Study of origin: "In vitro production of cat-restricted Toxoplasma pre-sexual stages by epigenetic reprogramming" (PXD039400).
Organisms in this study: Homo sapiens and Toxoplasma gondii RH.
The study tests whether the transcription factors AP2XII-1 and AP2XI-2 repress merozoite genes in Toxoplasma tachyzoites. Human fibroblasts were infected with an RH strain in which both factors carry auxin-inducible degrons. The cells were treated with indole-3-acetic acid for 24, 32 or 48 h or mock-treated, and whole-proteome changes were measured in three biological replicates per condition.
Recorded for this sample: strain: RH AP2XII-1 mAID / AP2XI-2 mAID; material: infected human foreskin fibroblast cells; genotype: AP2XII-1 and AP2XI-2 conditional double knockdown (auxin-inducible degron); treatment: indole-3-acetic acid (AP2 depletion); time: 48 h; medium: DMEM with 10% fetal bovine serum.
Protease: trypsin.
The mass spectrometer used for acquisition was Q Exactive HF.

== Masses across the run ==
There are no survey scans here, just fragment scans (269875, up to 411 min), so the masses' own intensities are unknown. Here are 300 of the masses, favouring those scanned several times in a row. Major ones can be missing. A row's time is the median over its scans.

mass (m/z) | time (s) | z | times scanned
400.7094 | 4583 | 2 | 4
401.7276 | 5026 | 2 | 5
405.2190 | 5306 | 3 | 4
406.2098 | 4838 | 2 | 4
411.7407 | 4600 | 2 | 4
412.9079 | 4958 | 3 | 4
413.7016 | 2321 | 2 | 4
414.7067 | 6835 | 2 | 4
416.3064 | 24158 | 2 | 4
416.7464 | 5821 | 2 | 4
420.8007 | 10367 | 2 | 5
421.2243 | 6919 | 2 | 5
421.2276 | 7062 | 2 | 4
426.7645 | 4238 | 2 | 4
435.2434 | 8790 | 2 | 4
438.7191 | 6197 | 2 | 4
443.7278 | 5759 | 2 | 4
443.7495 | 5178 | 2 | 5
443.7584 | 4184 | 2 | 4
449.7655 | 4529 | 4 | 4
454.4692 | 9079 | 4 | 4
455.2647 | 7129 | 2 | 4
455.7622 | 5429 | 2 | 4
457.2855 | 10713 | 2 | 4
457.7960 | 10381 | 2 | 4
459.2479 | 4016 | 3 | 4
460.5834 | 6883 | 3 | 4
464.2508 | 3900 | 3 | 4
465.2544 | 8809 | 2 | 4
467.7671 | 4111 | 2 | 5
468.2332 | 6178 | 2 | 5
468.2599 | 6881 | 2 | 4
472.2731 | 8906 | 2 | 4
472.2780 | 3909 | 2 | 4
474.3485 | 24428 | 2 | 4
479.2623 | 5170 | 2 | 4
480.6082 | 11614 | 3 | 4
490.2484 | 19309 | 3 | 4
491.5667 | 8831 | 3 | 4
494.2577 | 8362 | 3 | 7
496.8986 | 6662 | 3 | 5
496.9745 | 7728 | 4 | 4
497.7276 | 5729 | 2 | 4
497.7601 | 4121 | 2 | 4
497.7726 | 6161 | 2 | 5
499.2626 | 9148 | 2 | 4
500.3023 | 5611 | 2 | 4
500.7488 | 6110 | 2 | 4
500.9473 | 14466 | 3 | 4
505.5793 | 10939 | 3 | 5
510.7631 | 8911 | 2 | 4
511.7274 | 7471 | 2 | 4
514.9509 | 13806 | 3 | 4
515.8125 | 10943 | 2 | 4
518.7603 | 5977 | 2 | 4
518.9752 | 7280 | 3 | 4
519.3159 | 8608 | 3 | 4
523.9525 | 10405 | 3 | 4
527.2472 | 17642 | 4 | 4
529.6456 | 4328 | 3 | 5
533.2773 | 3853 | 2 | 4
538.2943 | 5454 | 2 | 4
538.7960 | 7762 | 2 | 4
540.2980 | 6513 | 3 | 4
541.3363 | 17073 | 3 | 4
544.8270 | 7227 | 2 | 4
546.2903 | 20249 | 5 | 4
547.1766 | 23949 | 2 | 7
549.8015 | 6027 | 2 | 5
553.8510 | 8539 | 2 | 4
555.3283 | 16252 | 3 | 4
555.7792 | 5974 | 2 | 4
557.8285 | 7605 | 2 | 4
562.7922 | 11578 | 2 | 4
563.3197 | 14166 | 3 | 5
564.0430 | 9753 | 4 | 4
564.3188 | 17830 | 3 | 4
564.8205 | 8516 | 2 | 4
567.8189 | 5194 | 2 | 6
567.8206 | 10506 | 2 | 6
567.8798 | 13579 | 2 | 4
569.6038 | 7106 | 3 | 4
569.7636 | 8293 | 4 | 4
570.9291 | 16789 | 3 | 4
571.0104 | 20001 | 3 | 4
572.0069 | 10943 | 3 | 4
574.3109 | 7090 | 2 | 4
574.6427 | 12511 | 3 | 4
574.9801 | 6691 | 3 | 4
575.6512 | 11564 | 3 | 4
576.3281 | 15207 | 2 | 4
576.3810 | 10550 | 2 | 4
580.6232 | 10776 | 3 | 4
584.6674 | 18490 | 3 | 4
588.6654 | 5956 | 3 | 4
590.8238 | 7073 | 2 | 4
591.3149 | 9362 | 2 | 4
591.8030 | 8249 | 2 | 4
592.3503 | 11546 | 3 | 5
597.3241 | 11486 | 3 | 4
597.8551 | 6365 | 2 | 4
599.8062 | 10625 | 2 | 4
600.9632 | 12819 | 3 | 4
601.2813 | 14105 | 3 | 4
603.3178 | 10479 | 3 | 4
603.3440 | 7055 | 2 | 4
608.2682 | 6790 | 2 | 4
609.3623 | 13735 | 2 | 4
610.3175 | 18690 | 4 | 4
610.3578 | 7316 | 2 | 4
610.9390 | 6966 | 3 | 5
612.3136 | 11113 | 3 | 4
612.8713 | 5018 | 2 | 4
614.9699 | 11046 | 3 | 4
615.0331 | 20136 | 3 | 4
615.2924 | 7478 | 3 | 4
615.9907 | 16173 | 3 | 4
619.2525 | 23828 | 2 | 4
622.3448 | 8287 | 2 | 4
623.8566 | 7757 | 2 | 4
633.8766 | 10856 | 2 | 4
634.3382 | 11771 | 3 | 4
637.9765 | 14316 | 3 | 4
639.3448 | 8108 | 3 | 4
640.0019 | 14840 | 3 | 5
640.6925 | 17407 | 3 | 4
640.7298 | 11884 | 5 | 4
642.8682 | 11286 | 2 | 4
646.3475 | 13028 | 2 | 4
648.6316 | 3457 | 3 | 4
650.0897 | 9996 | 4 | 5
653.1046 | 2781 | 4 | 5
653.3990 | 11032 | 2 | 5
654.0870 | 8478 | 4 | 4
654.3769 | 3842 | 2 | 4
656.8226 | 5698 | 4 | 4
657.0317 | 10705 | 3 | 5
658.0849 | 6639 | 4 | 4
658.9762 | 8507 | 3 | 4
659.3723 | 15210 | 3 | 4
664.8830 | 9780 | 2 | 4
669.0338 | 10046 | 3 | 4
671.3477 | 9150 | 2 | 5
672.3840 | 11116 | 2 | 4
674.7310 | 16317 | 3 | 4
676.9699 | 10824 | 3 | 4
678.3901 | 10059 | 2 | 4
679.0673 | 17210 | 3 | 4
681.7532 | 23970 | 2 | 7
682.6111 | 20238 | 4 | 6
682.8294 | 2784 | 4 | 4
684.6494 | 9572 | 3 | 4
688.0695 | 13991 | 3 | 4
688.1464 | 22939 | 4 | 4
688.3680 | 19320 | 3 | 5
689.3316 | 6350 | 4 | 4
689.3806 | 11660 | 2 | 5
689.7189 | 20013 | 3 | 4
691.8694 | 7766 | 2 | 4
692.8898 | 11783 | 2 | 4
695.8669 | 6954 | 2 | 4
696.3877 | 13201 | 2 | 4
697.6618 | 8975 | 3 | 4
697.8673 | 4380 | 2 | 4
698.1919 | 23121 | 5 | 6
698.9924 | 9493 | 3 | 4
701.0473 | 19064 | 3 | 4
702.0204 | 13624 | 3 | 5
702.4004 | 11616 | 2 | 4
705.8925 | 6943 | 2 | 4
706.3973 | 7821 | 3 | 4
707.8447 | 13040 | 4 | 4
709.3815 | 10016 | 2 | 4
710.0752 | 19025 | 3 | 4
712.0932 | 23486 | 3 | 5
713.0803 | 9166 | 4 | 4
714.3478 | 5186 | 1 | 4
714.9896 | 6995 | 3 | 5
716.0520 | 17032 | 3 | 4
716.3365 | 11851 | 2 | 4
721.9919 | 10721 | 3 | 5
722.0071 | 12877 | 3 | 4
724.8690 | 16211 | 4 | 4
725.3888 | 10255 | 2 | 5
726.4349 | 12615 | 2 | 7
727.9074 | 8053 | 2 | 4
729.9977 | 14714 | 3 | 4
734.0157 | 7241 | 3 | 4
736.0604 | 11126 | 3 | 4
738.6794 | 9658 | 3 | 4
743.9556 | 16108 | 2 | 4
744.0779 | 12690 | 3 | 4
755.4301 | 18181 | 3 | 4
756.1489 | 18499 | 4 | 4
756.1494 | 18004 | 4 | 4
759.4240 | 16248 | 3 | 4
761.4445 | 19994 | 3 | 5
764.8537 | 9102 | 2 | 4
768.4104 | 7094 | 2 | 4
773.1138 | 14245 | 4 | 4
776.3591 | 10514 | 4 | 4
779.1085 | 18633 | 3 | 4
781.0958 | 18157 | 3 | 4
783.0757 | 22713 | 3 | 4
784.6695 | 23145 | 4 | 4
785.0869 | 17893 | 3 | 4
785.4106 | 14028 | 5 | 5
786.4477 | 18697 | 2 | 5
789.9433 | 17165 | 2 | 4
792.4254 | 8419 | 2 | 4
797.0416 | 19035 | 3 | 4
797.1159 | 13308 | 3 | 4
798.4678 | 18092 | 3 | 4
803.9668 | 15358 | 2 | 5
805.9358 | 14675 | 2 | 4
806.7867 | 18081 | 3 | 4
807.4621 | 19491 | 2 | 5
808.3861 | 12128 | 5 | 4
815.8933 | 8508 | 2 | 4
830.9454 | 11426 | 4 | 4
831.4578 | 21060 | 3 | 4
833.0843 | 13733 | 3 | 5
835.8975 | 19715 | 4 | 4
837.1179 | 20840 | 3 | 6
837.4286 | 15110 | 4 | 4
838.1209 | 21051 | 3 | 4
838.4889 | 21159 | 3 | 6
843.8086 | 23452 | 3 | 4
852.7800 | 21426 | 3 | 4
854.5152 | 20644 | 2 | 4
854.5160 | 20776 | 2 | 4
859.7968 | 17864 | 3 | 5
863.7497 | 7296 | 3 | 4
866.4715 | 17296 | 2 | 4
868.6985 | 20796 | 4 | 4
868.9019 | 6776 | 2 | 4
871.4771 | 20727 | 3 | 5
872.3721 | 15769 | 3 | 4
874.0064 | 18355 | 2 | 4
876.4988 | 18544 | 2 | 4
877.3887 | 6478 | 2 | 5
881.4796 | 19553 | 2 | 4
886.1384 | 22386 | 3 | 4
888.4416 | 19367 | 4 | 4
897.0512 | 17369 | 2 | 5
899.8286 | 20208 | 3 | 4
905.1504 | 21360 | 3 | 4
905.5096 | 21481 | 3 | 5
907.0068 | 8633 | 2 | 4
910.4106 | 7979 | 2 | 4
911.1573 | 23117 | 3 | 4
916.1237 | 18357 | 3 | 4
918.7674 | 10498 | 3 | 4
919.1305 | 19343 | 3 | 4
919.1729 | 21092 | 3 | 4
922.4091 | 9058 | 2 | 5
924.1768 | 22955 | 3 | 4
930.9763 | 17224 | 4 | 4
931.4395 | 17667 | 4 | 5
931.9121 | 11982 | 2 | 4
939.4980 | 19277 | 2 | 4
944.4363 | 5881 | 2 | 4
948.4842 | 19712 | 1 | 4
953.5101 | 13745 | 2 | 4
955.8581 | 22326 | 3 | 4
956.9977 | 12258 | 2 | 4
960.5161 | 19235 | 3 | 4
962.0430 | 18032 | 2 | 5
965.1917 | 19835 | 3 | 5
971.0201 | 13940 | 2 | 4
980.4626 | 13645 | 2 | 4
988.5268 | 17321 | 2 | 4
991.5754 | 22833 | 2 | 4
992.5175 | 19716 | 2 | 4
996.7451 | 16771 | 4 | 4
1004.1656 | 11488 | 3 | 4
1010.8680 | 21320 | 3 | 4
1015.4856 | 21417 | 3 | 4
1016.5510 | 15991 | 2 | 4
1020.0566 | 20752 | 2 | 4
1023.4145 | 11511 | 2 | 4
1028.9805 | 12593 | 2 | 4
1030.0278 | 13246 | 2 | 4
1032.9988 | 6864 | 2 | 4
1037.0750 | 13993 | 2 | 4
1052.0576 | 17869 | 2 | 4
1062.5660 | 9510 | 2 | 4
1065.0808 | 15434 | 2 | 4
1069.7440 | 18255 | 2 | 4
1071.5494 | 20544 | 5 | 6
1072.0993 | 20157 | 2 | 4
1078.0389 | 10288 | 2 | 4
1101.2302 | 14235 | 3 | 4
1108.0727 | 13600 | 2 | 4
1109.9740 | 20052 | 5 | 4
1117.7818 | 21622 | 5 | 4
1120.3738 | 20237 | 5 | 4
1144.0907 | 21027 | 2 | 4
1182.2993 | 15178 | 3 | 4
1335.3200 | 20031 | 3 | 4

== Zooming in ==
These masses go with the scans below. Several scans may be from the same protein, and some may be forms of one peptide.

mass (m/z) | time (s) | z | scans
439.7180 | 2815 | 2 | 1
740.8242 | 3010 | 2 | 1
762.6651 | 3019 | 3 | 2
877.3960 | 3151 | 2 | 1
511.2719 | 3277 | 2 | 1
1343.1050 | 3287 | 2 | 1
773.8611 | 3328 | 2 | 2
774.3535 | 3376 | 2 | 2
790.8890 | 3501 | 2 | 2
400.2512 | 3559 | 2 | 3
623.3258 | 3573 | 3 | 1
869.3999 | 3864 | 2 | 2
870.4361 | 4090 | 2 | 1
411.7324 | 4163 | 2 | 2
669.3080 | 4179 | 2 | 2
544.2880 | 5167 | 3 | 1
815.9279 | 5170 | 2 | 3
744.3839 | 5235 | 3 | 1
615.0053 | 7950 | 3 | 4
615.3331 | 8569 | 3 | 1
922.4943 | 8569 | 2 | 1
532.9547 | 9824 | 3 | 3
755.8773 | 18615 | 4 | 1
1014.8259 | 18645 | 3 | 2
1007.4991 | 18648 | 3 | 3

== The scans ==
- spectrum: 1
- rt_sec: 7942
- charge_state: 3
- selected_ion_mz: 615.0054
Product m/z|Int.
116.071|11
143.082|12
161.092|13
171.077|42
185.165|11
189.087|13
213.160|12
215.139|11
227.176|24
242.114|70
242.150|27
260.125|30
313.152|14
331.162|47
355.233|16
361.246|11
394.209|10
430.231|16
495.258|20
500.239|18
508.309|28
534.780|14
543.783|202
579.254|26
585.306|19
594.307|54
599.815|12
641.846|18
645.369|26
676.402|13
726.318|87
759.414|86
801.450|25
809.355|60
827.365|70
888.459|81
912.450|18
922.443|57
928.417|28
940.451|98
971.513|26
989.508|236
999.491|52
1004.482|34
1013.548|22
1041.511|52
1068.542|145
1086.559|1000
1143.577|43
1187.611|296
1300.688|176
Assignments: 143.08 (internal-AA), 161.09 (a2), 171.08 (b2-H2O), 185.17 (internal-VI-CO), 189.09 (b2), 213.16 (internal-VI), 215.14 (internal-LT), 227.18 (internal-IL), 242.11 (b3-H2O), 242.15 (internal-AAV), 260.13 (b3), 313.15 (b4-H2O), 331.16 (b4), 355.23 (internal-AAVI), 361.25 (y3), 430.23 (b5), 495.26 (y8++), 508.31 (y4), 534.78 (y9-H2O++), 543.78 (y9++), 579.25 (internal-PTENH), 585.31 (y10-H2O++), 594.31 (y10++), 641.85 (y11-H2O++), 645.37 (y5), 726.32 (internal-PTENHF), 759.41 (y6), 888.46 (y7), 989.51 (y8), 1068.54 (y9-H2O), 1086.56 (y9), 1187.61 (y10), 1300.69 (y11)
Best hit: STAAVILTPTENHFTLK (prob. 99%)

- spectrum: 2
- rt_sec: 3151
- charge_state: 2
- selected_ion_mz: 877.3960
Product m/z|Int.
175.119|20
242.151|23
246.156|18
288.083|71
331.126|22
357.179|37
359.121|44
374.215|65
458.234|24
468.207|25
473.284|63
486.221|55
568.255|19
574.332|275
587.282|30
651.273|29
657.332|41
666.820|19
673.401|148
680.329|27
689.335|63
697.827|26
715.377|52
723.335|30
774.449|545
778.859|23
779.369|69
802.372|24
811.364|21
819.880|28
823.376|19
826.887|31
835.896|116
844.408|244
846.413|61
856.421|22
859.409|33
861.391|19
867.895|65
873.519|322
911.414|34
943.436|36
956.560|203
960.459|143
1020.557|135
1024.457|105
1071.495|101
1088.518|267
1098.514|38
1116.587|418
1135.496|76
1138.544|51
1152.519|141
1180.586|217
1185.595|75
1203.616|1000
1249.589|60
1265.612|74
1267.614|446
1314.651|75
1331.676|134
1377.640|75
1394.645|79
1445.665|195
Assignments: 175.12 (y1), 246.16 (y2), 288.08 (b3), 331.13 (a4), 359.12 (b4), 374.22 (y3), 473.28 (y4), 574.33 (y5), 673.40 (y6), 689.34 (y12-H2O++), 774.45 (y7), 873.52 (y8), 956.56 (y9-CH4SO), 1020.56 (y9), 1116.59 (y10-CH4SO), 1180.59 (y10), 1203.62 (y11-CH4SO), 1267.61 (y11), 1331.68 (y12-CH4SO)
Best hit: GDDAQSC[+57.0215]M[+15.9949]VTVTVQAR (prob. 99%)
Probably co-isolated: LQDEIQNMKEEM[+15.9949]AR (2+, m/z 875.91): 242.15 (b2), 357.18 (b3), 486.22 (b4), 779.37 (y6), 1024.46 (y8), 1152.52 (y9), 1394.65 (y11)

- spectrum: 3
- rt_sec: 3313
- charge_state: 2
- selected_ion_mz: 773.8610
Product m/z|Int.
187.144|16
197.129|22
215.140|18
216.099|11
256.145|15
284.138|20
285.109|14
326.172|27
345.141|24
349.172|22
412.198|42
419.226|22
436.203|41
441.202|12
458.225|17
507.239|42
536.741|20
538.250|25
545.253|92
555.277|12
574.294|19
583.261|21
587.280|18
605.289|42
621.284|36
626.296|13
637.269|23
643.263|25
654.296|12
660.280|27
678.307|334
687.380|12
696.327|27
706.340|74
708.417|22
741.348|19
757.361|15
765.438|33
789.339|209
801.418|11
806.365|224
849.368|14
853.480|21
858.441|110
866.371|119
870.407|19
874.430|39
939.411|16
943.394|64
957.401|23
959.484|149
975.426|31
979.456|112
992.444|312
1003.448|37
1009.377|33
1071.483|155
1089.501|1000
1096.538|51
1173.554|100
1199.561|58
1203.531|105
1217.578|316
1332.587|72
Assignments: 187.14 (a2), 197.13 (b2-H2O), 215.14 (b2), 256.15 (internal-PW-CO), 284.14 (internal-PW), 326.17 (b3-H2O), 345.14 (internal-TEN), 349.17 (y3), 412.20 (internal-PWQ), 436.20 (y4), 441.20 (b4-NH3), 458.23 (b4), 507.24 (y5), 536.74 (y10-NH3++), 538.25 (b5-NH3), 545.25 (y10++), 555.28 (b5), 583.26 (internal-PWQGN), 621.28 (y6), 654.30 (internal-PWQGNA), 678.31 (y7), 741.35 (b6), 789.34 (y8-NH3), 806.37 (y8), 975.43 (y9-NH3), 992.44 (y9), 1071.48 (y10-H2O), 1089.50 (y10), 1203.53 (y11), 1332.59 (y12)
Best hit: LTENPWQGNASSDK (prob. 99%)

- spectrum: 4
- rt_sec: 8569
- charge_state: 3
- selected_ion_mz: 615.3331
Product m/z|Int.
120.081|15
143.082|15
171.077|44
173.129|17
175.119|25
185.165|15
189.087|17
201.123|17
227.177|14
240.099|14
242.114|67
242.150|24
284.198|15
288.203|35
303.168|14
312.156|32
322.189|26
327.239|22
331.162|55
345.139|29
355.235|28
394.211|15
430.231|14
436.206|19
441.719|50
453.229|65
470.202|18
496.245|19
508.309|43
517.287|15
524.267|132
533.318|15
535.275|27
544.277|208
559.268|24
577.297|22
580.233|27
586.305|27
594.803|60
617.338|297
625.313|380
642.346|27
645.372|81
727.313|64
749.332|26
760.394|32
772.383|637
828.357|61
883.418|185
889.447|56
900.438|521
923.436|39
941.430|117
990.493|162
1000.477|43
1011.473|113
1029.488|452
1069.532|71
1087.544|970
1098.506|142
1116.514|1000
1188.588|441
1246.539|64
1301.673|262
Relative to scan 1, this peptide measures about 0.98 Da heavier. The peaks in common include that scan's b2, b4, b5, y4 and y5. Shifted by that mass, divided by the ion's charge: scan 1's y6 to 760.39, y7 to 889.45, y8 to 990.49, y9 to 1087.54, y9++ to 544.28.
Assignments: 120.08 (imm. F), 171.08 (b2-H2O), 189.09 (b2), 242.11 (b3-H2O), 242.15 (internal-AAV), 284.20 (internal-AVI), 303.17 (a4), 331.16 (b4), 355.24 (internal-AAVI), 430.23 (b5), 508.31 (y4), 535.28 (y9-H2O++), 544.28 (y9++), 594.80 (y10++), 642.35 (y11-H2O++), 645.37 (y5), 760.39 (y6), 889.45 (y7), 990.49 (y8), 1069.53 (y9-H2O), 1087.54 (y9), 1188.59 (y10), 1301.67 (y11)
Best hit: STAAVILTPTEN[+0.9840]HFTLK (prob. 99%)

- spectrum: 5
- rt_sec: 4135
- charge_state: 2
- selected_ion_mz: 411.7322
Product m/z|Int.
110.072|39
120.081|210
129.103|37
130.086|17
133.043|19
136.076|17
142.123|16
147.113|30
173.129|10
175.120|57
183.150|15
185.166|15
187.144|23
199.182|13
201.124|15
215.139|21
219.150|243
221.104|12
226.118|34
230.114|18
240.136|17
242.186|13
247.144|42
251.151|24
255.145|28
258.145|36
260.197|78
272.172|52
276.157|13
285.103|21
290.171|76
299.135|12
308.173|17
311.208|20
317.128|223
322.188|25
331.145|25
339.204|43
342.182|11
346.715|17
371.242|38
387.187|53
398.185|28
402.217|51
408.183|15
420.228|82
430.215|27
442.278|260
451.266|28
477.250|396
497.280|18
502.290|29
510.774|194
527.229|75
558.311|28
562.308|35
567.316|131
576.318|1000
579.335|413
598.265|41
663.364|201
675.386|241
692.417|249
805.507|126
Assignments: 120.08 (imm. F), 129.10 (y1-H2O), 130.09 (y1-NH3), 133.04 (imm. C(cam)), 147.11 (y1), 219.15 (a2), 242.19 (y2-H2O), 247.14 (b2), 260.20 (y2), 317.13 (internal-VGC[+57.0215]), 331.15 (internal-GC[+57.0215]I), 402.22 (y3-H2O), 420.23 (y3), 430.22 (internal-VGC[+57.0215]I), 477.25 (y4), 576.32 (y5), 675.39 (y6)
Best hit: FVVGC[+57.0215]IK (prob. 80%) or FVVGC[+57.0215]LK (prob. 20%)
The I/L forms fit the peaks equally well.
Probably co-isolated: LTQSLLHAVPR (3+, m/z 412.25): 175.12 (y1), 215.14 (b2), 272.17 (y2), 371.24 (y3), 442.28 (y4), 579.34 (y5), 692.42 (y6), 805.51 (y7)

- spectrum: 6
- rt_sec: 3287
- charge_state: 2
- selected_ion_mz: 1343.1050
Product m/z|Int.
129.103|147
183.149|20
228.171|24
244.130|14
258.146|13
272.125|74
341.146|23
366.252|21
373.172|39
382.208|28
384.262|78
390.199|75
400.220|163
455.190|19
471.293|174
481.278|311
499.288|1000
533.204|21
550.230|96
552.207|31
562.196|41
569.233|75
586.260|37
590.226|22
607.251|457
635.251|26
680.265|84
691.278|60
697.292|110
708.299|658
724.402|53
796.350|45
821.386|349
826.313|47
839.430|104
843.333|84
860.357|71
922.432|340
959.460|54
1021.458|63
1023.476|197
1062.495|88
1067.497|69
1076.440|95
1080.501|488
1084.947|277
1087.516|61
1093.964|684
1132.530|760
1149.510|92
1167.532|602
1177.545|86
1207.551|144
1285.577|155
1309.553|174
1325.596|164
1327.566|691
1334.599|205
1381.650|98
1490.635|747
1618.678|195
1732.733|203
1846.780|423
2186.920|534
Assignments: 129.10 (y1-H2O), 228.17 (internal-VK), 244.13 (a3), 258.15 (y2-H2O), 272.13 (b3), 341.15 (internal-PQD), 373.17 (y3-NH3), 382.21 (b4-H2O), 384.26 (internal-GVKV), 390.20 (y3), 400.22 (b4), 455.19 (internal-PQDN), 471.29 (a5), 481.28 (b5-H2O), 499.29 (b5), 533.20 (y4-NH3), 550.23 (y4), 569.23 (internal-PQDNN), 590.23 (y5-NH3), 607.25 (y5), 691.28 (y6-NH3), 697.29 (internal-PQDNNQ), 708.30 (y6), 724.40 (b7), 821.39 (y7), 839.43 (b8), 922.43 (y8), 1023.48 (y9), 1062.50 (y10-H2O), 1080.50 (y10), 1084.95 (y19-H2O++), 1093.96 (y19++), 1149.51 (y11-H2O), 1167.53 (y11), 1207.55 (y21++), 1285.58 (y23++), 1309.55 (y12-H2O), 1327.57 (y12), 1334.60 (precursor-NH3++), 1490.64 (y13), 1618.68 (y14), 1732.73 (y15), 1846.78 (y16), 2186.92 (y19)
Best hit: DGVKVPQDNNQYC[+57.0215]SGTTLTGC[+57.0215]NEK (prob. 99%)

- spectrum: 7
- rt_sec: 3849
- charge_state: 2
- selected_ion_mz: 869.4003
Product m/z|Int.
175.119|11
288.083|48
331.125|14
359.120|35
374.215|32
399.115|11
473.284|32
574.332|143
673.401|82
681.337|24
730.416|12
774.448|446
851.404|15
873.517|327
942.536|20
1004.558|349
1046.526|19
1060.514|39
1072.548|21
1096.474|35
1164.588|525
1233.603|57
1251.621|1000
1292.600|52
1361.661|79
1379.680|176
Against scan 2, this peptide measures about 15.99 Da lighter. The peaks in common include that scan's b4, y1, y3, y4, y5, y6, y7 and y8. Moved by the same mass: that scan's y9 to 1004.56, y10 to 1164.59, y11 to 1251.62.
Assignments: 175.12 (y1), 288.08 (b3), 331.13 (a4), 359.12 (b4), 374.22 (y3), 473.28 (y4), 574.33 (y5), 673.40 (y6), 681.34 (y12-H2O++), 774.45 (y7), 873.52 (y8), 1004.56 (y9), 1164.59 (y10), 1233.60 (y11-H2O), 1251.62 (y11), 1361.66 (y12-H2O), 1379.68 (y12)
Best hit: GDDAQSC[+57.0215]MVTVTVQAR (prob. 99%)

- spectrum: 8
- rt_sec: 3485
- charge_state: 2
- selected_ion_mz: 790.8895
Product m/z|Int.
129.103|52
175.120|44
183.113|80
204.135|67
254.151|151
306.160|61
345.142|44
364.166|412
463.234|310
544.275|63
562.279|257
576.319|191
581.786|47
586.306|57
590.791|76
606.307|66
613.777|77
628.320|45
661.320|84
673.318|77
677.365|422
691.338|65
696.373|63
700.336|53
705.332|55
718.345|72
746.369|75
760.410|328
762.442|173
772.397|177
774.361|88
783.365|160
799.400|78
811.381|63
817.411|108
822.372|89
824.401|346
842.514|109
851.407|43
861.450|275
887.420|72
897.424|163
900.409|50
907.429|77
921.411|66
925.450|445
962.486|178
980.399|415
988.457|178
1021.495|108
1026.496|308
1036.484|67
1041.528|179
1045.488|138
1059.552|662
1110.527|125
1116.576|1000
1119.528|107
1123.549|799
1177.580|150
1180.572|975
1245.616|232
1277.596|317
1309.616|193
Assignments: 129.10 (y1-H2O), 183.11 (b2-H2O), 204.14 (y2), 254.15 (b3-H2O), 345.14 (internal-SAEG), 364.17 (y3), 463.23 (y4), 562.28 (y10++), 576.32 (y5), 581.79 (y11-H2O++), 590.79 (y11++), 661.32 (internal-PTTM[+15.9949]TL), 677.37 (y6), 824.40 (y7), 861.45 (y8-CH4SO), 925.45 (y8), 1026.50 (y9), 1059.55 (y10-CH4SO), 1116.58 (y11-CH4SO), 1123.55 (y10), 1180.57 (y11), 1245.62 (y12-CH4SO), 1309.62 (y12)
Best hit: LSAEGPTTM[+15.9949]TLVC[+57.0215]GK (prob. 99%)

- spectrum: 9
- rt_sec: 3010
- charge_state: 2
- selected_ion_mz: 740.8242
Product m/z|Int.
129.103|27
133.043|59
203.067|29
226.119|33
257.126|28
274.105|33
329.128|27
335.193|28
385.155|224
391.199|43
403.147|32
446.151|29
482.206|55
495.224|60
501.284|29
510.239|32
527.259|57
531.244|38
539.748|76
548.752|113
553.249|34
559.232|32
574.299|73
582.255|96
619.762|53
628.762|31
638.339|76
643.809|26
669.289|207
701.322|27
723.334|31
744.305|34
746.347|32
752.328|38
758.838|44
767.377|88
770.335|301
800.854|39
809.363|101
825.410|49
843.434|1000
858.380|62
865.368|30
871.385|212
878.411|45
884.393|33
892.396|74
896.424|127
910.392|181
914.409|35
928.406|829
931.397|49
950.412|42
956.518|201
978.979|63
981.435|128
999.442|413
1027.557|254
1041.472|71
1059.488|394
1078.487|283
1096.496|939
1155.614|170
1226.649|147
Assignments: 129.10 (y1-H2O), 133.04 (imm. C(cam)), 226.12 (internal-PAG), 329.13 (internal-C[+57.0215]PA), 335.19 (y3), 385.16 (b3), 482.21 (b4), 495.22 (y4), 539.75 (y11-H2O++), 548.75 (y11++), 553.25 (b5), 582.26 (y5), 619.76 (y12-H2O++), 628.76 (y12++), 669.29 (y6), 752.33 (y7-H2O), 770.34 (y7), 871.39 (y8), 910.39 (y9-H2O), 928.41 (y9), 981.44 (y10-H2O), 999.44 (y10), 1078.49 (y11-H2O), 1096.50 (y11)
Best hit: [-17.0265]-QIC[+57.0215]PAGTTSSC[+57.0215]TSK (prob. 99%)

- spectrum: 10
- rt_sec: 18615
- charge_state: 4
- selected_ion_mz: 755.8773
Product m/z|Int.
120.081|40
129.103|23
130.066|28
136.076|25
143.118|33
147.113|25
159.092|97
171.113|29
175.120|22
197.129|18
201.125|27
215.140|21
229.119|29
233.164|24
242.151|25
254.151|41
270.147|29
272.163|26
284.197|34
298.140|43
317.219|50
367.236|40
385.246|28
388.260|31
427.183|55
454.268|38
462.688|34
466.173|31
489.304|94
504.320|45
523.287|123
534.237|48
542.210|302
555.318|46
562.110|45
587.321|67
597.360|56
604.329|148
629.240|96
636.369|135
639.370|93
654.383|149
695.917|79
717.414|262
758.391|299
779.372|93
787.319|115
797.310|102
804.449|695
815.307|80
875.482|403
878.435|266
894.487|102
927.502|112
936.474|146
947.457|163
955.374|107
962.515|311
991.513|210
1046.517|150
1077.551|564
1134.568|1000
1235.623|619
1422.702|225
Assignments: 129.10 (y1-H2O), 143.12 (a2), 147.11 (y1), 159.09 (imm. W), 171.11 (b2), 197.13 (internal-TL-H2O), 201.13 (internal-VT), 215.14 (internal-TL), 229.12 (internal-LD), 242.15 (internal-AGI), 254.15 (b3-H2O), 272.16 (b3), 298.14 (internal-PEA), 317.22 (y3), 367.24 (b4-H2O), 385.25 (b4), 388.26 (y4), 427.18 (internal-PEAE), 454.27 (b5-H2O), 489.30 (y5), 542.21 (internal-PEAED), 604.33 (y6), 629.24 (internal-PEAEDS), 654.38 (b7-H2O), 717.41 (y7), 804.45 (y8), 875.48 (y9), 962.52 (y10), 1077.55 (y11), 1134.57 (y12), 1235.62 (y13)
Best hit: AVTLSSLIPEAEDSWWTGDSASLDTAGIK (prob. 99%)

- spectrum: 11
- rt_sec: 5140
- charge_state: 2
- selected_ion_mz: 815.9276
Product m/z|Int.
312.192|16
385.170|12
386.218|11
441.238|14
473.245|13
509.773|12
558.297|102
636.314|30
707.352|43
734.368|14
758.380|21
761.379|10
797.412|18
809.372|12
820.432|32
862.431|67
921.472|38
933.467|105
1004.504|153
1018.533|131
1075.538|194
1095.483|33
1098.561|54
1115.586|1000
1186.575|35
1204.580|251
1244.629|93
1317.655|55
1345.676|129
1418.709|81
Assignments: 386.22 (y3), 441.24 (internal-LTEP), 473.25 (y4), 509.77 (y9++), 558.30 (y10++), 636.31 (y5), 707.35 (y6), 820.43 (y7), 921.47 (y8), 1018.53 (y9), 1098.56 (y10-NH3), 1115.59 (y10), 1244.63 (y11), 1345.68 (y12)
Best hit: TALTEPPTLAYSPNR (prob. 99%)
Probably co-isolated: LPTIEAAATEAEEKR (2+, m/z 814.93): 312.19 (b3), 761.38 (y6), 862.43 (y7), 933.47 (y8), 1004.50 (y9), 1075.54 (y10), 1204.58 (y11), 1418.71 (y13)

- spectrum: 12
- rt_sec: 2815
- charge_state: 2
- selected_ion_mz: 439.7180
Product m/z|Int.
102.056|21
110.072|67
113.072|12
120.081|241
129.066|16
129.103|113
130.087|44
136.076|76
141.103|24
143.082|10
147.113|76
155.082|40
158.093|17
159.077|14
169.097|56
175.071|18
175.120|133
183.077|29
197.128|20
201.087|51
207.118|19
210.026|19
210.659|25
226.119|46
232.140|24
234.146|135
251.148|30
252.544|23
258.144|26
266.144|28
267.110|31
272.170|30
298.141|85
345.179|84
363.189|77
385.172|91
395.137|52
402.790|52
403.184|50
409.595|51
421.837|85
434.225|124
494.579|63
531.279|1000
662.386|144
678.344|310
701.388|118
Assignments: 102.06 (a1), 120.08 (imm. F), 129.10 (y1-H2O), 130.09 (y1-NH3), 141.10 (internal-PA-CO), 147.11 (y1), 169.10 (internal-PA), 183.08 (b2-H2O), 201.09 (b2), 234.15 (y2), 266.14 (y5++), 298.14 (internal-PAE), 345.18 (y3-H2O), 363.19 (y3), 385.17 (internal-PAES), 434.23 (y4), 531.28 (y5), 678.34 (y6)
Best hit: EAFPAESK (prob. 99%)

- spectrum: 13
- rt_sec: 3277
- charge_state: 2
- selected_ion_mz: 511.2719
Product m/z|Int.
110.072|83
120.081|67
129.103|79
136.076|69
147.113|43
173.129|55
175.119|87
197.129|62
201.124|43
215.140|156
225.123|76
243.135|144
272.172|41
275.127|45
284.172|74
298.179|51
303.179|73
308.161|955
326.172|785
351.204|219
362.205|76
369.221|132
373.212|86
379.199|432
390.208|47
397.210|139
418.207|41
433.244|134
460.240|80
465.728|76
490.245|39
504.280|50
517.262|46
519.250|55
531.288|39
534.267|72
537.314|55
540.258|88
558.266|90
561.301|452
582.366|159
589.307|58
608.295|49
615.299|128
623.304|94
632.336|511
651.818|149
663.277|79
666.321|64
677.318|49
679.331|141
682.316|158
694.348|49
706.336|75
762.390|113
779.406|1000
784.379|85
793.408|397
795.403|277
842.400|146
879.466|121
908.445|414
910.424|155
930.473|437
Assignments: 120.08 (imm. F), 129.10 (y1-H2O), 147.11 (y1), 201.12 (y2-NH3), 215.14 (a2), 225.12 (b2-H2O), 243.14 (b2), 308.16 (y8-NH3++), 362.21 (y4), 390.21 (b3), 433.24 (y5), 504.28 (y6), 561.30 (y7), 589.31 (b6), 632.34 (y8), 779.41 (y9), 908.45 (y10)
Best hit: LEFAGAAGSAK (prob. 99%)
Probably co-isolated: LLAYHHGLYSPEK (3+, m/z 509.94): 373.21 (y3), 460.24 (y4), 623.30 (y5), 793.41 (y7), 930.47 (y8)

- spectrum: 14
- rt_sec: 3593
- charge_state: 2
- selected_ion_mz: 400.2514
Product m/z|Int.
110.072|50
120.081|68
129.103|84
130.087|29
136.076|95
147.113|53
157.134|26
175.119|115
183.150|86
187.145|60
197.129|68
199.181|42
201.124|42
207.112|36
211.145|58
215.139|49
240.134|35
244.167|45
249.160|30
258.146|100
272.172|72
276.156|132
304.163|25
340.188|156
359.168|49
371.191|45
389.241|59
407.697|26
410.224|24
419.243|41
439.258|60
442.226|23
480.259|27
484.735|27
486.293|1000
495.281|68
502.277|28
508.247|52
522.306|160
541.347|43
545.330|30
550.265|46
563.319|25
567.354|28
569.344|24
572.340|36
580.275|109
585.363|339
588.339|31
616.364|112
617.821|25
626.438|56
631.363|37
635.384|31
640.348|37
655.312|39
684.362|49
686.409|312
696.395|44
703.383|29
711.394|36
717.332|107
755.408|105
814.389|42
Assignments: 129.10 (y1-H2O), 130.09 (y1-NH3), 147.11 (y1), 183.15 (internal-PI-CO), 187.15 (a2), 197.13 (b2-H2O), 201.12 (internal-TV), 211.15 (internal-PI), 215.14 (b2), 258.15 (y2-H2O), 276.16 (y2), 340.19 (internal-PIE), 389.24 (y3), 439.26 (internal-VPIE), 486.29 (y4), 567.35 (y5-H2O), 585.36 (y5), 635.38 (b6-H2O), 686.41 (y6)
Best hit: LTVPIEK (prob. 99%)

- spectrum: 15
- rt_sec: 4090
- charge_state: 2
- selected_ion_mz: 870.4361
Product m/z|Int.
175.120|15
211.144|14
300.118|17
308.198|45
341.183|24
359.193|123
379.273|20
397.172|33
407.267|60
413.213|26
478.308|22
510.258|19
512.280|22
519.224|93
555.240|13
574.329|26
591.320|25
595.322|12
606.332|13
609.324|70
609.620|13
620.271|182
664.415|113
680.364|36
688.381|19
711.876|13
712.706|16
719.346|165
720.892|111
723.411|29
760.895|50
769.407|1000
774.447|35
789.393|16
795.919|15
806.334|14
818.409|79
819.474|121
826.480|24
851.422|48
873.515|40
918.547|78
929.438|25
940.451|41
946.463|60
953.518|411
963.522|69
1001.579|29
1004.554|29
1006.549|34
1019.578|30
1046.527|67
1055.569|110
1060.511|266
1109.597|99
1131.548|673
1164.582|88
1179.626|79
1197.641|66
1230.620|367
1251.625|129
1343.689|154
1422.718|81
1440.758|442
Assignments: 211.14 (internal-PL), 300.12 (b3), 308.20 (internal-PPL), 341.18 (y3-H2O), 359.19 (y3), 397.17 (b4), 407.27 (internal-PPLV), 413.21 (internal-VANQ), 510.26 (b5), 519.22 (y4), 591.32 (b6-H2O), 609.32 (b6), 620.27 (y5), 680.36 (b7), 711.88 (y13-H2O++), 719.35 (y6), 760.90 (y14-NH3++), 769.41 (y14++), 818.41 (y7), 929.44 (y8-NH3), 946.46 (y8), 1060.51 (y9), 1131.55 (y10), 1230.62 (y11), 1343.69 (y12), 1440.76 (y13)
Best hit: SDPPLVANQVVTC[+57.0215]PDK (prob. 99%)

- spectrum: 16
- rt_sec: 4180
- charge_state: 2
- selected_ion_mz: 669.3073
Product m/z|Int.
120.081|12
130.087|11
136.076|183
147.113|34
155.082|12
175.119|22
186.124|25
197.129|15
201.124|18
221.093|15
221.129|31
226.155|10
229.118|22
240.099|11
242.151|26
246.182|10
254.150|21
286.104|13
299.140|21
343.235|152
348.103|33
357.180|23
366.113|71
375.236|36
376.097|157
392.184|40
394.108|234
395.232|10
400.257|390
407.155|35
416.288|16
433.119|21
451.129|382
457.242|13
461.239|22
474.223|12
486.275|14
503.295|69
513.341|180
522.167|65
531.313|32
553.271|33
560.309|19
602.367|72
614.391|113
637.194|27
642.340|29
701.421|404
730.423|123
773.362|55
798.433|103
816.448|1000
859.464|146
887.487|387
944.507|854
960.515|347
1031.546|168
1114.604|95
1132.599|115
Assignments: 130.09 (y1-NH3), 136.08 (imm. Y), 147.11 (y1), 155.08 (internal-GP), 197.13 (internal-PV), 221.09 (internal-YG), 246.18 (y2), 254.15 (internal-GPV), 343.24 (y3), 366.11 (a3), 376.10 (b3-H2O), 394.11 (b3), 400.26 (y4), 407.16 (internal-YGAD), 433.12 (b4-H2O), 451.13 (b4), 513.34 (y5), 522.17 (b5), 614.39 (y6), 637.19 (b6), 701.42 (y7), 798.43 (y8-H2O), 816.45 (y8), 887.49 (y9), 944.51 (y10)
Best hit: C[+39.9949]SYGADSTLGPVK (prob. 70%) or anything else (prob. 30%)

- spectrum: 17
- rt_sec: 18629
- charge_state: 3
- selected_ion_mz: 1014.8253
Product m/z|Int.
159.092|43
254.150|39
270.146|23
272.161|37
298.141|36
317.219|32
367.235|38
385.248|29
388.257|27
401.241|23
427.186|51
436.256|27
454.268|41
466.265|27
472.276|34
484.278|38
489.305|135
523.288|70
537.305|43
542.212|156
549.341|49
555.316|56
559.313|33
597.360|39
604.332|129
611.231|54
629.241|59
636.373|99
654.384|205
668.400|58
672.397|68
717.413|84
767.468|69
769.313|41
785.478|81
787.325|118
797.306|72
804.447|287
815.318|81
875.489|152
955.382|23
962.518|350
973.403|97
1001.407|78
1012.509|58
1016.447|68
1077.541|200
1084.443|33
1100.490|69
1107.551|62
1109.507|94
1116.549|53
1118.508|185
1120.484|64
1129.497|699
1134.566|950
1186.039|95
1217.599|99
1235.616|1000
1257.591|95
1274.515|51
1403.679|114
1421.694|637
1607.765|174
Relative to scan 10, this peptide measures about 21.97 Da heavier. Shared peaks include that scan's y6, y7, y8, y9, y10, y11, y12 and y13.
Assignments: 159.09 (imm. W), 254.15 (b3-H2O), 272.16 (b3), 298.14 (internal-PEA), 317.22 (y3), 367.24 (b4-H2O), 385.25 (b4), 388.26 (y4), 401.24 (internal-VTLS), 427.19 (internal-PEAE), 454.27 (b5-H2O), 472.28 (b5), 489.31 (y5), 559.31 (b6), 604.33 (y6), 654.38 (b7-H2O), 672.40 (b7), 717.41 (y7), 767.47 (b8-H2O), 785.48 (b8), 804.45 (y8), 875.49 (y9), 962.52 (y10), 1016.45 (y19++), 1077.54 (y11), 1116.55 (y12-H2O), 1120.48 (y21-H2O++), 1129.50 (y21++), 1134.57 (y12), 1186.04 (y22++), 1217.60 (y13-H2O), 1235.62 (y13), 1403.68 (y14-H2O), 1421.69 (y14), 1607.77 (y15)
Best hit: AVTLSSLIPEAEDSWWTGDSASLDTAGIK and a sodium ion in place of a proton (+21.982 Da), position not fixed by the fragments (prob. 90%)

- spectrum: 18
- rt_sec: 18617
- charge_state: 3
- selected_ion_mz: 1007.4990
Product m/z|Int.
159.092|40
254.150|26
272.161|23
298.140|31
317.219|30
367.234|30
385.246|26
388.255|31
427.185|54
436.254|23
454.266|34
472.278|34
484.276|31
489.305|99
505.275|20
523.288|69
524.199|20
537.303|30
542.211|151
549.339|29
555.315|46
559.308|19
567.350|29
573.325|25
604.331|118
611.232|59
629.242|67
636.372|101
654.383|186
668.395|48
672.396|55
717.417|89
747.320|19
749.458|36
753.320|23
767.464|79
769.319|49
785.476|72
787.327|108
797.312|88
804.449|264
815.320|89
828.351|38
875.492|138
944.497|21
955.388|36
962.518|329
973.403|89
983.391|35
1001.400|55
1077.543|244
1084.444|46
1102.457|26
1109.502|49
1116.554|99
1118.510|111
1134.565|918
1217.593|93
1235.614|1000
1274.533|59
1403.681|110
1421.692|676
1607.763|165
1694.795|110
Same neutral mass as scan 10, in a different charge state and at about the same time. Shared peaks include scan 10's y6, y7, y8, y9, y10, y11, y12 and y13.
Assignments: 159.09 (imm. W), 254.15 (b3-H2O), 272.16 (b3), 298.14 (internal-PEA), 317.22 (y3), 367.23 (b4-H2O), 385.25 (b4), 388.26 (y4), 427.19 (internal-PEAE), 454.27 (b5-H2O), 472.28 (b5), 489.31 (y5), 542.21 (internal-PEAED), 559.31 (b6), 604.33 (y6), 629.24 (internal-PEAEDS), 654.38 (b7-H2O), 672.40 (b7), 717.42 (y7), 767.46 (b8-H2O), 785.48 (b8), 804.45 (y8), 875.49 (y9), 962.52 (y10), 1077.54 (y11), 1109.50 (y21-H2O++), 1116.55 (y12-H2O), 1118.51 (y21++), 1134.57 (y12), 1217.59 (y13-H2O), 1235.61 (y13), 1403.68 (y14-H2O), 1421.69 (y14), 1607.76 (y15), 1694.80 (y16)
Best hit: AVTLSSLIPEAEDSWWTGDSASLDTAGIK (prob. 99%)

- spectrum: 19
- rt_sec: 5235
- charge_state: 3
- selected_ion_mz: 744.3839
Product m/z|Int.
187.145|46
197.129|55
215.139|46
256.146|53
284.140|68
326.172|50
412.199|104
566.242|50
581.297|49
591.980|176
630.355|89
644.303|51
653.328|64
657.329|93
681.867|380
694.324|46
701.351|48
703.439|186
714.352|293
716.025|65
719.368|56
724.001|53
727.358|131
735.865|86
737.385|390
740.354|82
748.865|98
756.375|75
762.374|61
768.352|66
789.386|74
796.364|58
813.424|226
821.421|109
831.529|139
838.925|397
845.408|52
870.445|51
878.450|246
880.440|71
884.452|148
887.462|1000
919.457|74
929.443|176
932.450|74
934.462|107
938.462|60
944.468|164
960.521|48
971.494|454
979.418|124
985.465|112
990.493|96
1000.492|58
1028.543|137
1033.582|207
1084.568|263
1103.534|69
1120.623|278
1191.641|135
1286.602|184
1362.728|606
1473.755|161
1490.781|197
Compared with scan 3, this peptide measures about 684.42 Da heavier. Shared peaks include that scan's b2. Shifted by that mass: scan 3's y3 to 1033.58 (y10 here), y4 to 1120.62 (y11 here), y5 to 1191.64 (y12 here), y7 to 1362.73 (y14 here), y8 to 1490.78 (y15 here).
Assignments: 187.15 (a2), 197.13 (b2-H2O), 215.14 (b2), 256.15 (internal-PW-CO), 284.14 (internal-PW), 326.17 (b3-H2O), 412.20 (internal-PWQ), 681.87 (y14++), 703.44 (y7), 737.39 (y15-NH3++), 831.53 (y8), 838.93 (y16++), 878.45 (y17-H2O++), 887.46 (y17++), 944.47 (y18++), 1000.49 (y19-NH3++), 1033.58 (y10), 1120.62 (y11), 1191.64 (y12), 1362.73 (y14), 1473.76 (y15-NH3), 1490.78 (y15)
Best hit: LTENPWQGNASSDKGATLTIK (prob. 99%)

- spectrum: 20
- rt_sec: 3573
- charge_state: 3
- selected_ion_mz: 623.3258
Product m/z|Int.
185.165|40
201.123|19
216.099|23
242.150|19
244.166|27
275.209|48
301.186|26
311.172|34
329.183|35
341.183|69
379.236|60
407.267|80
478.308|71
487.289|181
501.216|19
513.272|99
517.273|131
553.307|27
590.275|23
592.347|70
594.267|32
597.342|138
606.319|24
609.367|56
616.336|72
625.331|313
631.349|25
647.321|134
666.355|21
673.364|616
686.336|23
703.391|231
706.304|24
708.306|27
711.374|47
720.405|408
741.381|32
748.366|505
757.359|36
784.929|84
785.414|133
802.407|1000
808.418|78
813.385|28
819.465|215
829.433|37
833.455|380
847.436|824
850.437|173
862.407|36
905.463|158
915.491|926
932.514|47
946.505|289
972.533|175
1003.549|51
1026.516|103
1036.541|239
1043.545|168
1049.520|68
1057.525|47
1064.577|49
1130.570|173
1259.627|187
Relative to scan 15, this peptide measures about 128.10 Da heavier. Moved by the same mass: scan 15's y3 to 487.29 (y4 here), y4 to 647.32 (y5 here), y5 to 748.37 (y6 here), y6 to 847.44 (y7 here), y7 to 946.51 (y8 here).
Assignments: 275.21 (y2), 341.18 (internal-PDK), 407.27 (internal-PPLV), 487.29 (y4), 501.22 (internal-C[+57.0215]PDK), 592.35 (internal-PPLVAN), 647.32 (y5), 748.37 (y6), 784.93 (y14++), 829.43 (y7-H2O), 833.46 (y15++), 847.44 (y7), 946.51 (y8)
Best hit: SDPPLVANQVVTC[+57.0215]PDKK (prob. 99%)

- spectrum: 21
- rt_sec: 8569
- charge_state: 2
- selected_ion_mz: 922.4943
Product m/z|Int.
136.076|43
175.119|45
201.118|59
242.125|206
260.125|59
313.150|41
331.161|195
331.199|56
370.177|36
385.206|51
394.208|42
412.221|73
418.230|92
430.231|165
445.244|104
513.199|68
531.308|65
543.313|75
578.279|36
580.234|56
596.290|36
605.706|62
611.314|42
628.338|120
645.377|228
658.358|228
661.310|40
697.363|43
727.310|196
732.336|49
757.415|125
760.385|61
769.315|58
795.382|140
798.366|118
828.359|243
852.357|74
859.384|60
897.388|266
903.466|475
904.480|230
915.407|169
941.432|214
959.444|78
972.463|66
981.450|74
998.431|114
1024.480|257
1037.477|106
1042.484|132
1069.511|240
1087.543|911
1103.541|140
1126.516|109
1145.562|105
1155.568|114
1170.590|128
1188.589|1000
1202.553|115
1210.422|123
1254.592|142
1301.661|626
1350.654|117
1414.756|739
Same neutral mass as scan 4, at another charge and at about the same time. Shared peaks include scan 4's b4, b5, y5, y9, y10 and y11.
Assignments: 260.13 (b3), 313.15 (b4-H2O), 331.16 (b4), 412.22 (b5-H2O), 430.23 (b5), 543.31 (b6), 580.23 (internal-PTEN[+0.9840]H), 628.34 (y5-NH3), 645.38 (y5), 727.31 (internal-PTEN[+0.9840]HF), 757.42 (y13++), 972.46 (y8-H2O), 1087.54 (y9), 1170.59 (y10-H2O), 1188.59 (y10), 1301.66 (y11), 1414.76 (y12)
Best hit: STAAVILTPTEN[+0.9840]HFTLK (prob. 95%)

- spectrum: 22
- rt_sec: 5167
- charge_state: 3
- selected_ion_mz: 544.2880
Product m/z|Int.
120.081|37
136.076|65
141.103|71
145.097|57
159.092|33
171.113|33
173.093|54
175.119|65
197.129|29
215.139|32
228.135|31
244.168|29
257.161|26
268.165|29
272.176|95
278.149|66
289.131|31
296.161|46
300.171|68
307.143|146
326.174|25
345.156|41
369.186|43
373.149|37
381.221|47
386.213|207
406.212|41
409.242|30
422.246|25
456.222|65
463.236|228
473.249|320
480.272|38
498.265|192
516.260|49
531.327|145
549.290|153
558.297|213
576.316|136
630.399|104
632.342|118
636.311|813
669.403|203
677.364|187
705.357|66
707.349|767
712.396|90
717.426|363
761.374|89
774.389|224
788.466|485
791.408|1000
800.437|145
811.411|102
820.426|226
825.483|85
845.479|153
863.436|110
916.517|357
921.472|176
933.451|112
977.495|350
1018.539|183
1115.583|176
Same neutral mass as scan 11, at another charge and at about the same time. The peaks in common include that scan's y4, y5, y6, y7, y8, y9, y10 and y10++.
Assignments: 136.08 (imm. Y), 145.10 (a2), 173.09 (b2), 175.12 (y1), 197.13 (internal-LT-H2O), 215.14 (internal-LT), 268.17 (b3-H2O), 278.15 (internal-PPT-H2O), 296.16 (internal-PPT), 369.19 (y3-NH3), 386.21 (y3), 409.24 (internal-PPTL), 456.22 (y4-NH3), 473.25 (y4), 498.27 (b5-H2O), 516.26 (b5), 549.29 (y10-H2O++), 558.30 (y10++), 636.31 (y5), 707.35 (y6), 811.41 (b8), 820.43 (y7), 921.47 (y8), 1018.54 (y9), 1115.58 (y10)
Best hit: TALTEPPTLAYSPNR (prob. 99%)

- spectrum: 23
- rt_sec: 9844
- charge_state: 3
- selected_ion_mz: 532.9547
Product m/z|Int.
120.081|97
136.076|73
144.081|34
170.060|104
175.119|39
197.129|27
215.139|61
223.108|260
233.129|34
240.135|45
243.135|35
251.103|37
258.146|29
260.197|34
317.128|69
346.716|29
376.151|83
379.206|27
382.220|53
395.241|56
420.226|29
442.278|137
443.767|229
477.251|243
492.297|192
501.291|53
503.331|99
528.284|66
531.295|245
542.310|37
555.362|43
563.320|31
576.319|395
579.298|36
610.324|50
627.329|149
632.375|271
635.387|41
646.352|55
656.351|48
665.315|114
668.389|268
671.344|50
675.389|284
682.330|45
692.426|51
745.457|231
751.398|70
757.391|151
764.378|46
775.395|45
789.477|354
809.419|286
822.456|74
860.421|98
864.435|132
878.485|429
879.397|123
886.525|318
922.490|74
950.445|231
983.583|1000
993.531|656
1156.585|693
Assignments: 120.08 (imm. F), 260.20 (y2), 420.23 (y3), 477.25 (y4), 528.28 (b5-H2O), 576.32 (y5), 627.33 (y11++), 656.35 (b6-H2O), 675.39 (y6), 757.39 (b7-H2O), 775.40 (b7), 822.46 (y7)
Best hit: FPVTTQTFVVGC[+57.0215]IK (prob. 99%)
Probably co-isolated: LEGSLLPPPHIPGIR (3+, m/z 532.65): 175.12 (y1), 243.14 (b2), 442.28 (y4), 555.36 (y5), 789.48 (y7), 886.53 (y8), 983.58 (y9)

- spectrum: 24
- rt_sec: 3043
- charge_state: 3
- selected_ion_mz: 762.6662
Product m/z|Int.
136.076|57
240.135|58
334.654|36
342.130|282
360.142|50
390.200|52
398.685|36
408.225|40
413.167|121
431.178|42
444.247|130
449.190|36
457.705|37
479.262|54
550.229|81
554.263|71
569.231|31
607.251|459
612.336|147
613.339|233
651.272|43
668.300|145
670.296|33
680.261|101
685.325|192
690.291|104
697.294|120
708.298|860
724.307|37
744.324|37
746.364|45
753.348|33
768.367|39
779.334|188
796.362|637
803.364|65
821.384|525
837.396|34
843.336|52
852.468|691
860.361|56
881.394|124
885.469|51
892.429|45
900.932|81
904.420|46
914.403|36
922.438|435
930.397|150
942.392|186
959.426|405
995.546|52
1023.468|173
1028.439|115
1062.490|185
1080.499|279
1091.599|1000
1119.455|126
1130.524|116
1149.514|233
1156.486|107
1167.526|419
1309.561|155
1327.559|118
Against scan 6, this peptide measures about 399.22 Da lighter. The peaks in common include that scan's y5, y6, y7, y8, y9, y10, y11 and y12.
Assignments: 136.08 (imm. Y), 390.20 (y3), 550.23 (y4), 554.26 (b5), 569.23 (internal-PQDNN), 607.25 (y5), 651.27 (b6-NH3), 668.30 (b6), 690.29 (y6-H2O), 697.29 (y18+++), 708.30 (y6), 768.37 (a7), 779.33 (b7-NH3), 796.36 (b7), 803.36 (y7-H2O), 821.38 (y7), 904.42 (y8-H2O), 922.44 (y8), 942.39 (b8-NH3), 959.43 (b8), 1023.47 (y9), 1062.49 (y10-H2O), 1080.50 (y10), 1119.46 (b9), 1149.51 (y11-H2O), 1167.53 (y11), 1309.56 (y12-H2O), 1327.56 (y12)
Best hit: VPQDNNQYC[+57.0215]SGTTLTGC[+57.0215]NEK (prob. 99%)

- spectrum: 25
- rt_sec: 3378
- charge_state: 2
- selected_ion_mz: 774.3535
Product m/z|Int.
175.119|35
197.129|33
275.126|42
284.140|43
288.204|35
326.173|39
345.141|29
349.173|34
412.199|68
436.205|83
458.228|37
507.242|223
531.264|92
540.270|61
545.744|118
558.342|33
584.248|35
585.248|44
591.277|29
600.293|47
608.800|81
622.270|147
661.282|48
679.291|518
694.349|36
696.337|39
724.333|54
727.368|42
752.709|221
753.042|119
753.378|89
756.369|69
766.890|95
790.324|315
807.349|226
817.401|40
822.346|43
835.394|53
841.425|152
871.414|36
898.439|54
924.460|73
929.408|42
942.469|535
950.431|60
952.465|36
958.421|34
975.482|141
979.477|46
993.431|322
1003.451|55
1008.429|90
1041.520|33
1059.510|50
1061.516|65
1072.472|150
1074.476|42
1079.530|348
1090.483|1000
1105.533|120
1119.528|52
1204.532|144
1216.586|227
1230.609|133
Against scan 3, this peptide measures about 0.99 Da heavier. Shared peaks include scan 3's b4, y3, y4 and y5. Moved by the same mass: that scan's y6 to 622.27, y7 to 679.29, y8 to 807.35, y9 to 993.43, y10 to 1090.48.
Assignments: 197.13 (b2-H2O), 284.14 (internal-PW), 326.17 (b3-H2O), 345.14 (internal-TEN), 349.17 (y3), 412.20 (internal-PWQ), 436.21 (y4), 458.23 (b4), 507.24 (y5), 545.74 (y10++), 584.25 (internal-PWQGN[+0.9840]), 622.27 (y6), 661.28 (y7-H2O), 679.29 (y7), 724.33 (b6-NH3), 790.32 (y8-NH3), 807.35 (y8), 993.43 (y9), 1072.47 (y10-H2O), 1090.48 (y10), 1204.53 (y11)
Best hit: LTENPWQGN[+0.9840]ASSDK (prob. 99%)

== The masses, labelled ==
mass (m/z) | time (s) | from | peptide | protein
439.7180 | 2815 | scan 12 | EAFPAESK | Major surface antigen p30 (P13664)
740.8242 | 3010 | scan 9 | [-17.0265]-QIC[+57.0215]PAGTTSSC[+57.0215]TSK | Major surface antigen p30 (P13664)
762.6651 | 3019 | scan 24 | VPQDNNQYC[+57.0215]SGTTLTGC[+57.0215]NEK | Major surface antigen p30 (P13664)
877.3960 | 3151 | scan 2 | GDDAQSC[+57.0215]M[+15.9949]VTVTVQAR | Major surface antigen p30 (P13664)
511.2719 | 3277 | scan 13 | LEFAGAAGSAK | Major surface antigen p30 (P13664)
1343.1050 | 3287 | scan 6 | DGVKVPQDNNQYC[+57.0215]SGTTLTGC[+57.0215]NEK | Major surface antigen p30 (P13664)
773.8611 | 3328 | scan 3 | LTENPWQGNASSDK | Major surface antigen p30 (P13664)
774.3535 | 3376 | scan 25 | LTENPWQGN[+0.9840]ASSDK | Major surface antigen p30 (P13664)
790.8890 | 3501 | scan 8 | LSAEGPTTM[+15.9949]TLVC[+57.0215]GK | Major surface antigen p30 (P13664)
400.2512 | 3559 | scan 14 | LTVPIEK | Major surface antigen p30 (P13664)
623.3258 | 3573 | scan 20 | SDPPLVANQVVTC[+57.0215]PDKK | Major surface antigen p30 (P13664)
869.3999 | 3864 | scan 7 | GDDAQSC[+57.0215]MVTVTVQAR | Major surface antigen p30 (P13664)
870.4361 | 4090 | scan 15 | SDPPLVANQVVTC[+57.0215]PDK | Major surface antigen p30 (P13664)
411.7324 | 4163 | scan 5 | FVVGC[+57.0215]IK (I or L uncertain) | Major surface antigen p30 (P13664)
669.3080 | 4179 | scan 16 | C[+39.9949]SYGADSTLGPVK (uncertain) | Major surface antigen p30 (P13664), if the peptide is right
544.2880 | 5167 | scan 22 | TALTEPPTLAYSPNR | Major surface antigen p30 (P13664)
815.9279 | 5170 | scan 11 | TALTEPPTLAYSPNR | Major surface antigen p30 (P13664)
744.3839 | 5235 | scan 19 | LTENPWQGNASSDKGATLTIK | Major surface antigen p30 (P13664)
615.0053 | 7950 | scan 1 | STAAVILTPTENHFTLK | Major surface antigen p30 (P13664)
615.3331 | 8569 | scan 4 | STAAVILTPTEN[+0.9840]HFTLK | Major surface antigen p30 (P13664)
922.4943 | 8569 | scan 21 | STAAVILTPTEN[+0.9840]HFTLK | Major surface antigen p30 (P13664)
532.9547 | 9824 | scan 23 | FPVTTQTFVVGC[+57.0215]IK | Major surface antigen p30 (P13664)
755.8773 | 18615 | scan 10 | AVTLSSLIPEAEDSWWTGDSASLDTAGIK | Major surface antigen p30 (P13664)
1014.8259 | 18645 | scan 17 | AVTLSSLIPEAEDSWWTGDSASLDTAGIK with a sodium ion in place of a proton (+21.982 Da); the site is not settled | Major surface antigen p30 (P13664)
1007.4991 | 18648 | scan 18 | AVTLSSLIPEAEDSWWTGDSASLDTAGIK | Major surface antigen p30 (P13664)

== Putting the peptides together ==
- Scans 1, 2, 3, 4, 5, 6, 7, 8, 9, 10, 11, 12, 13, 14, 15, 17, 18, 19, 20, 21, 22, 23, 24 and 25: 17 peptides of Major surface antigen p30 (P13664, Toxoplasma gondii). These scans cover residues 48-81, 85-179, 203-241, 250-270, 272-279 and 299-309 of its 336 residues. Scan 16 may belong here too.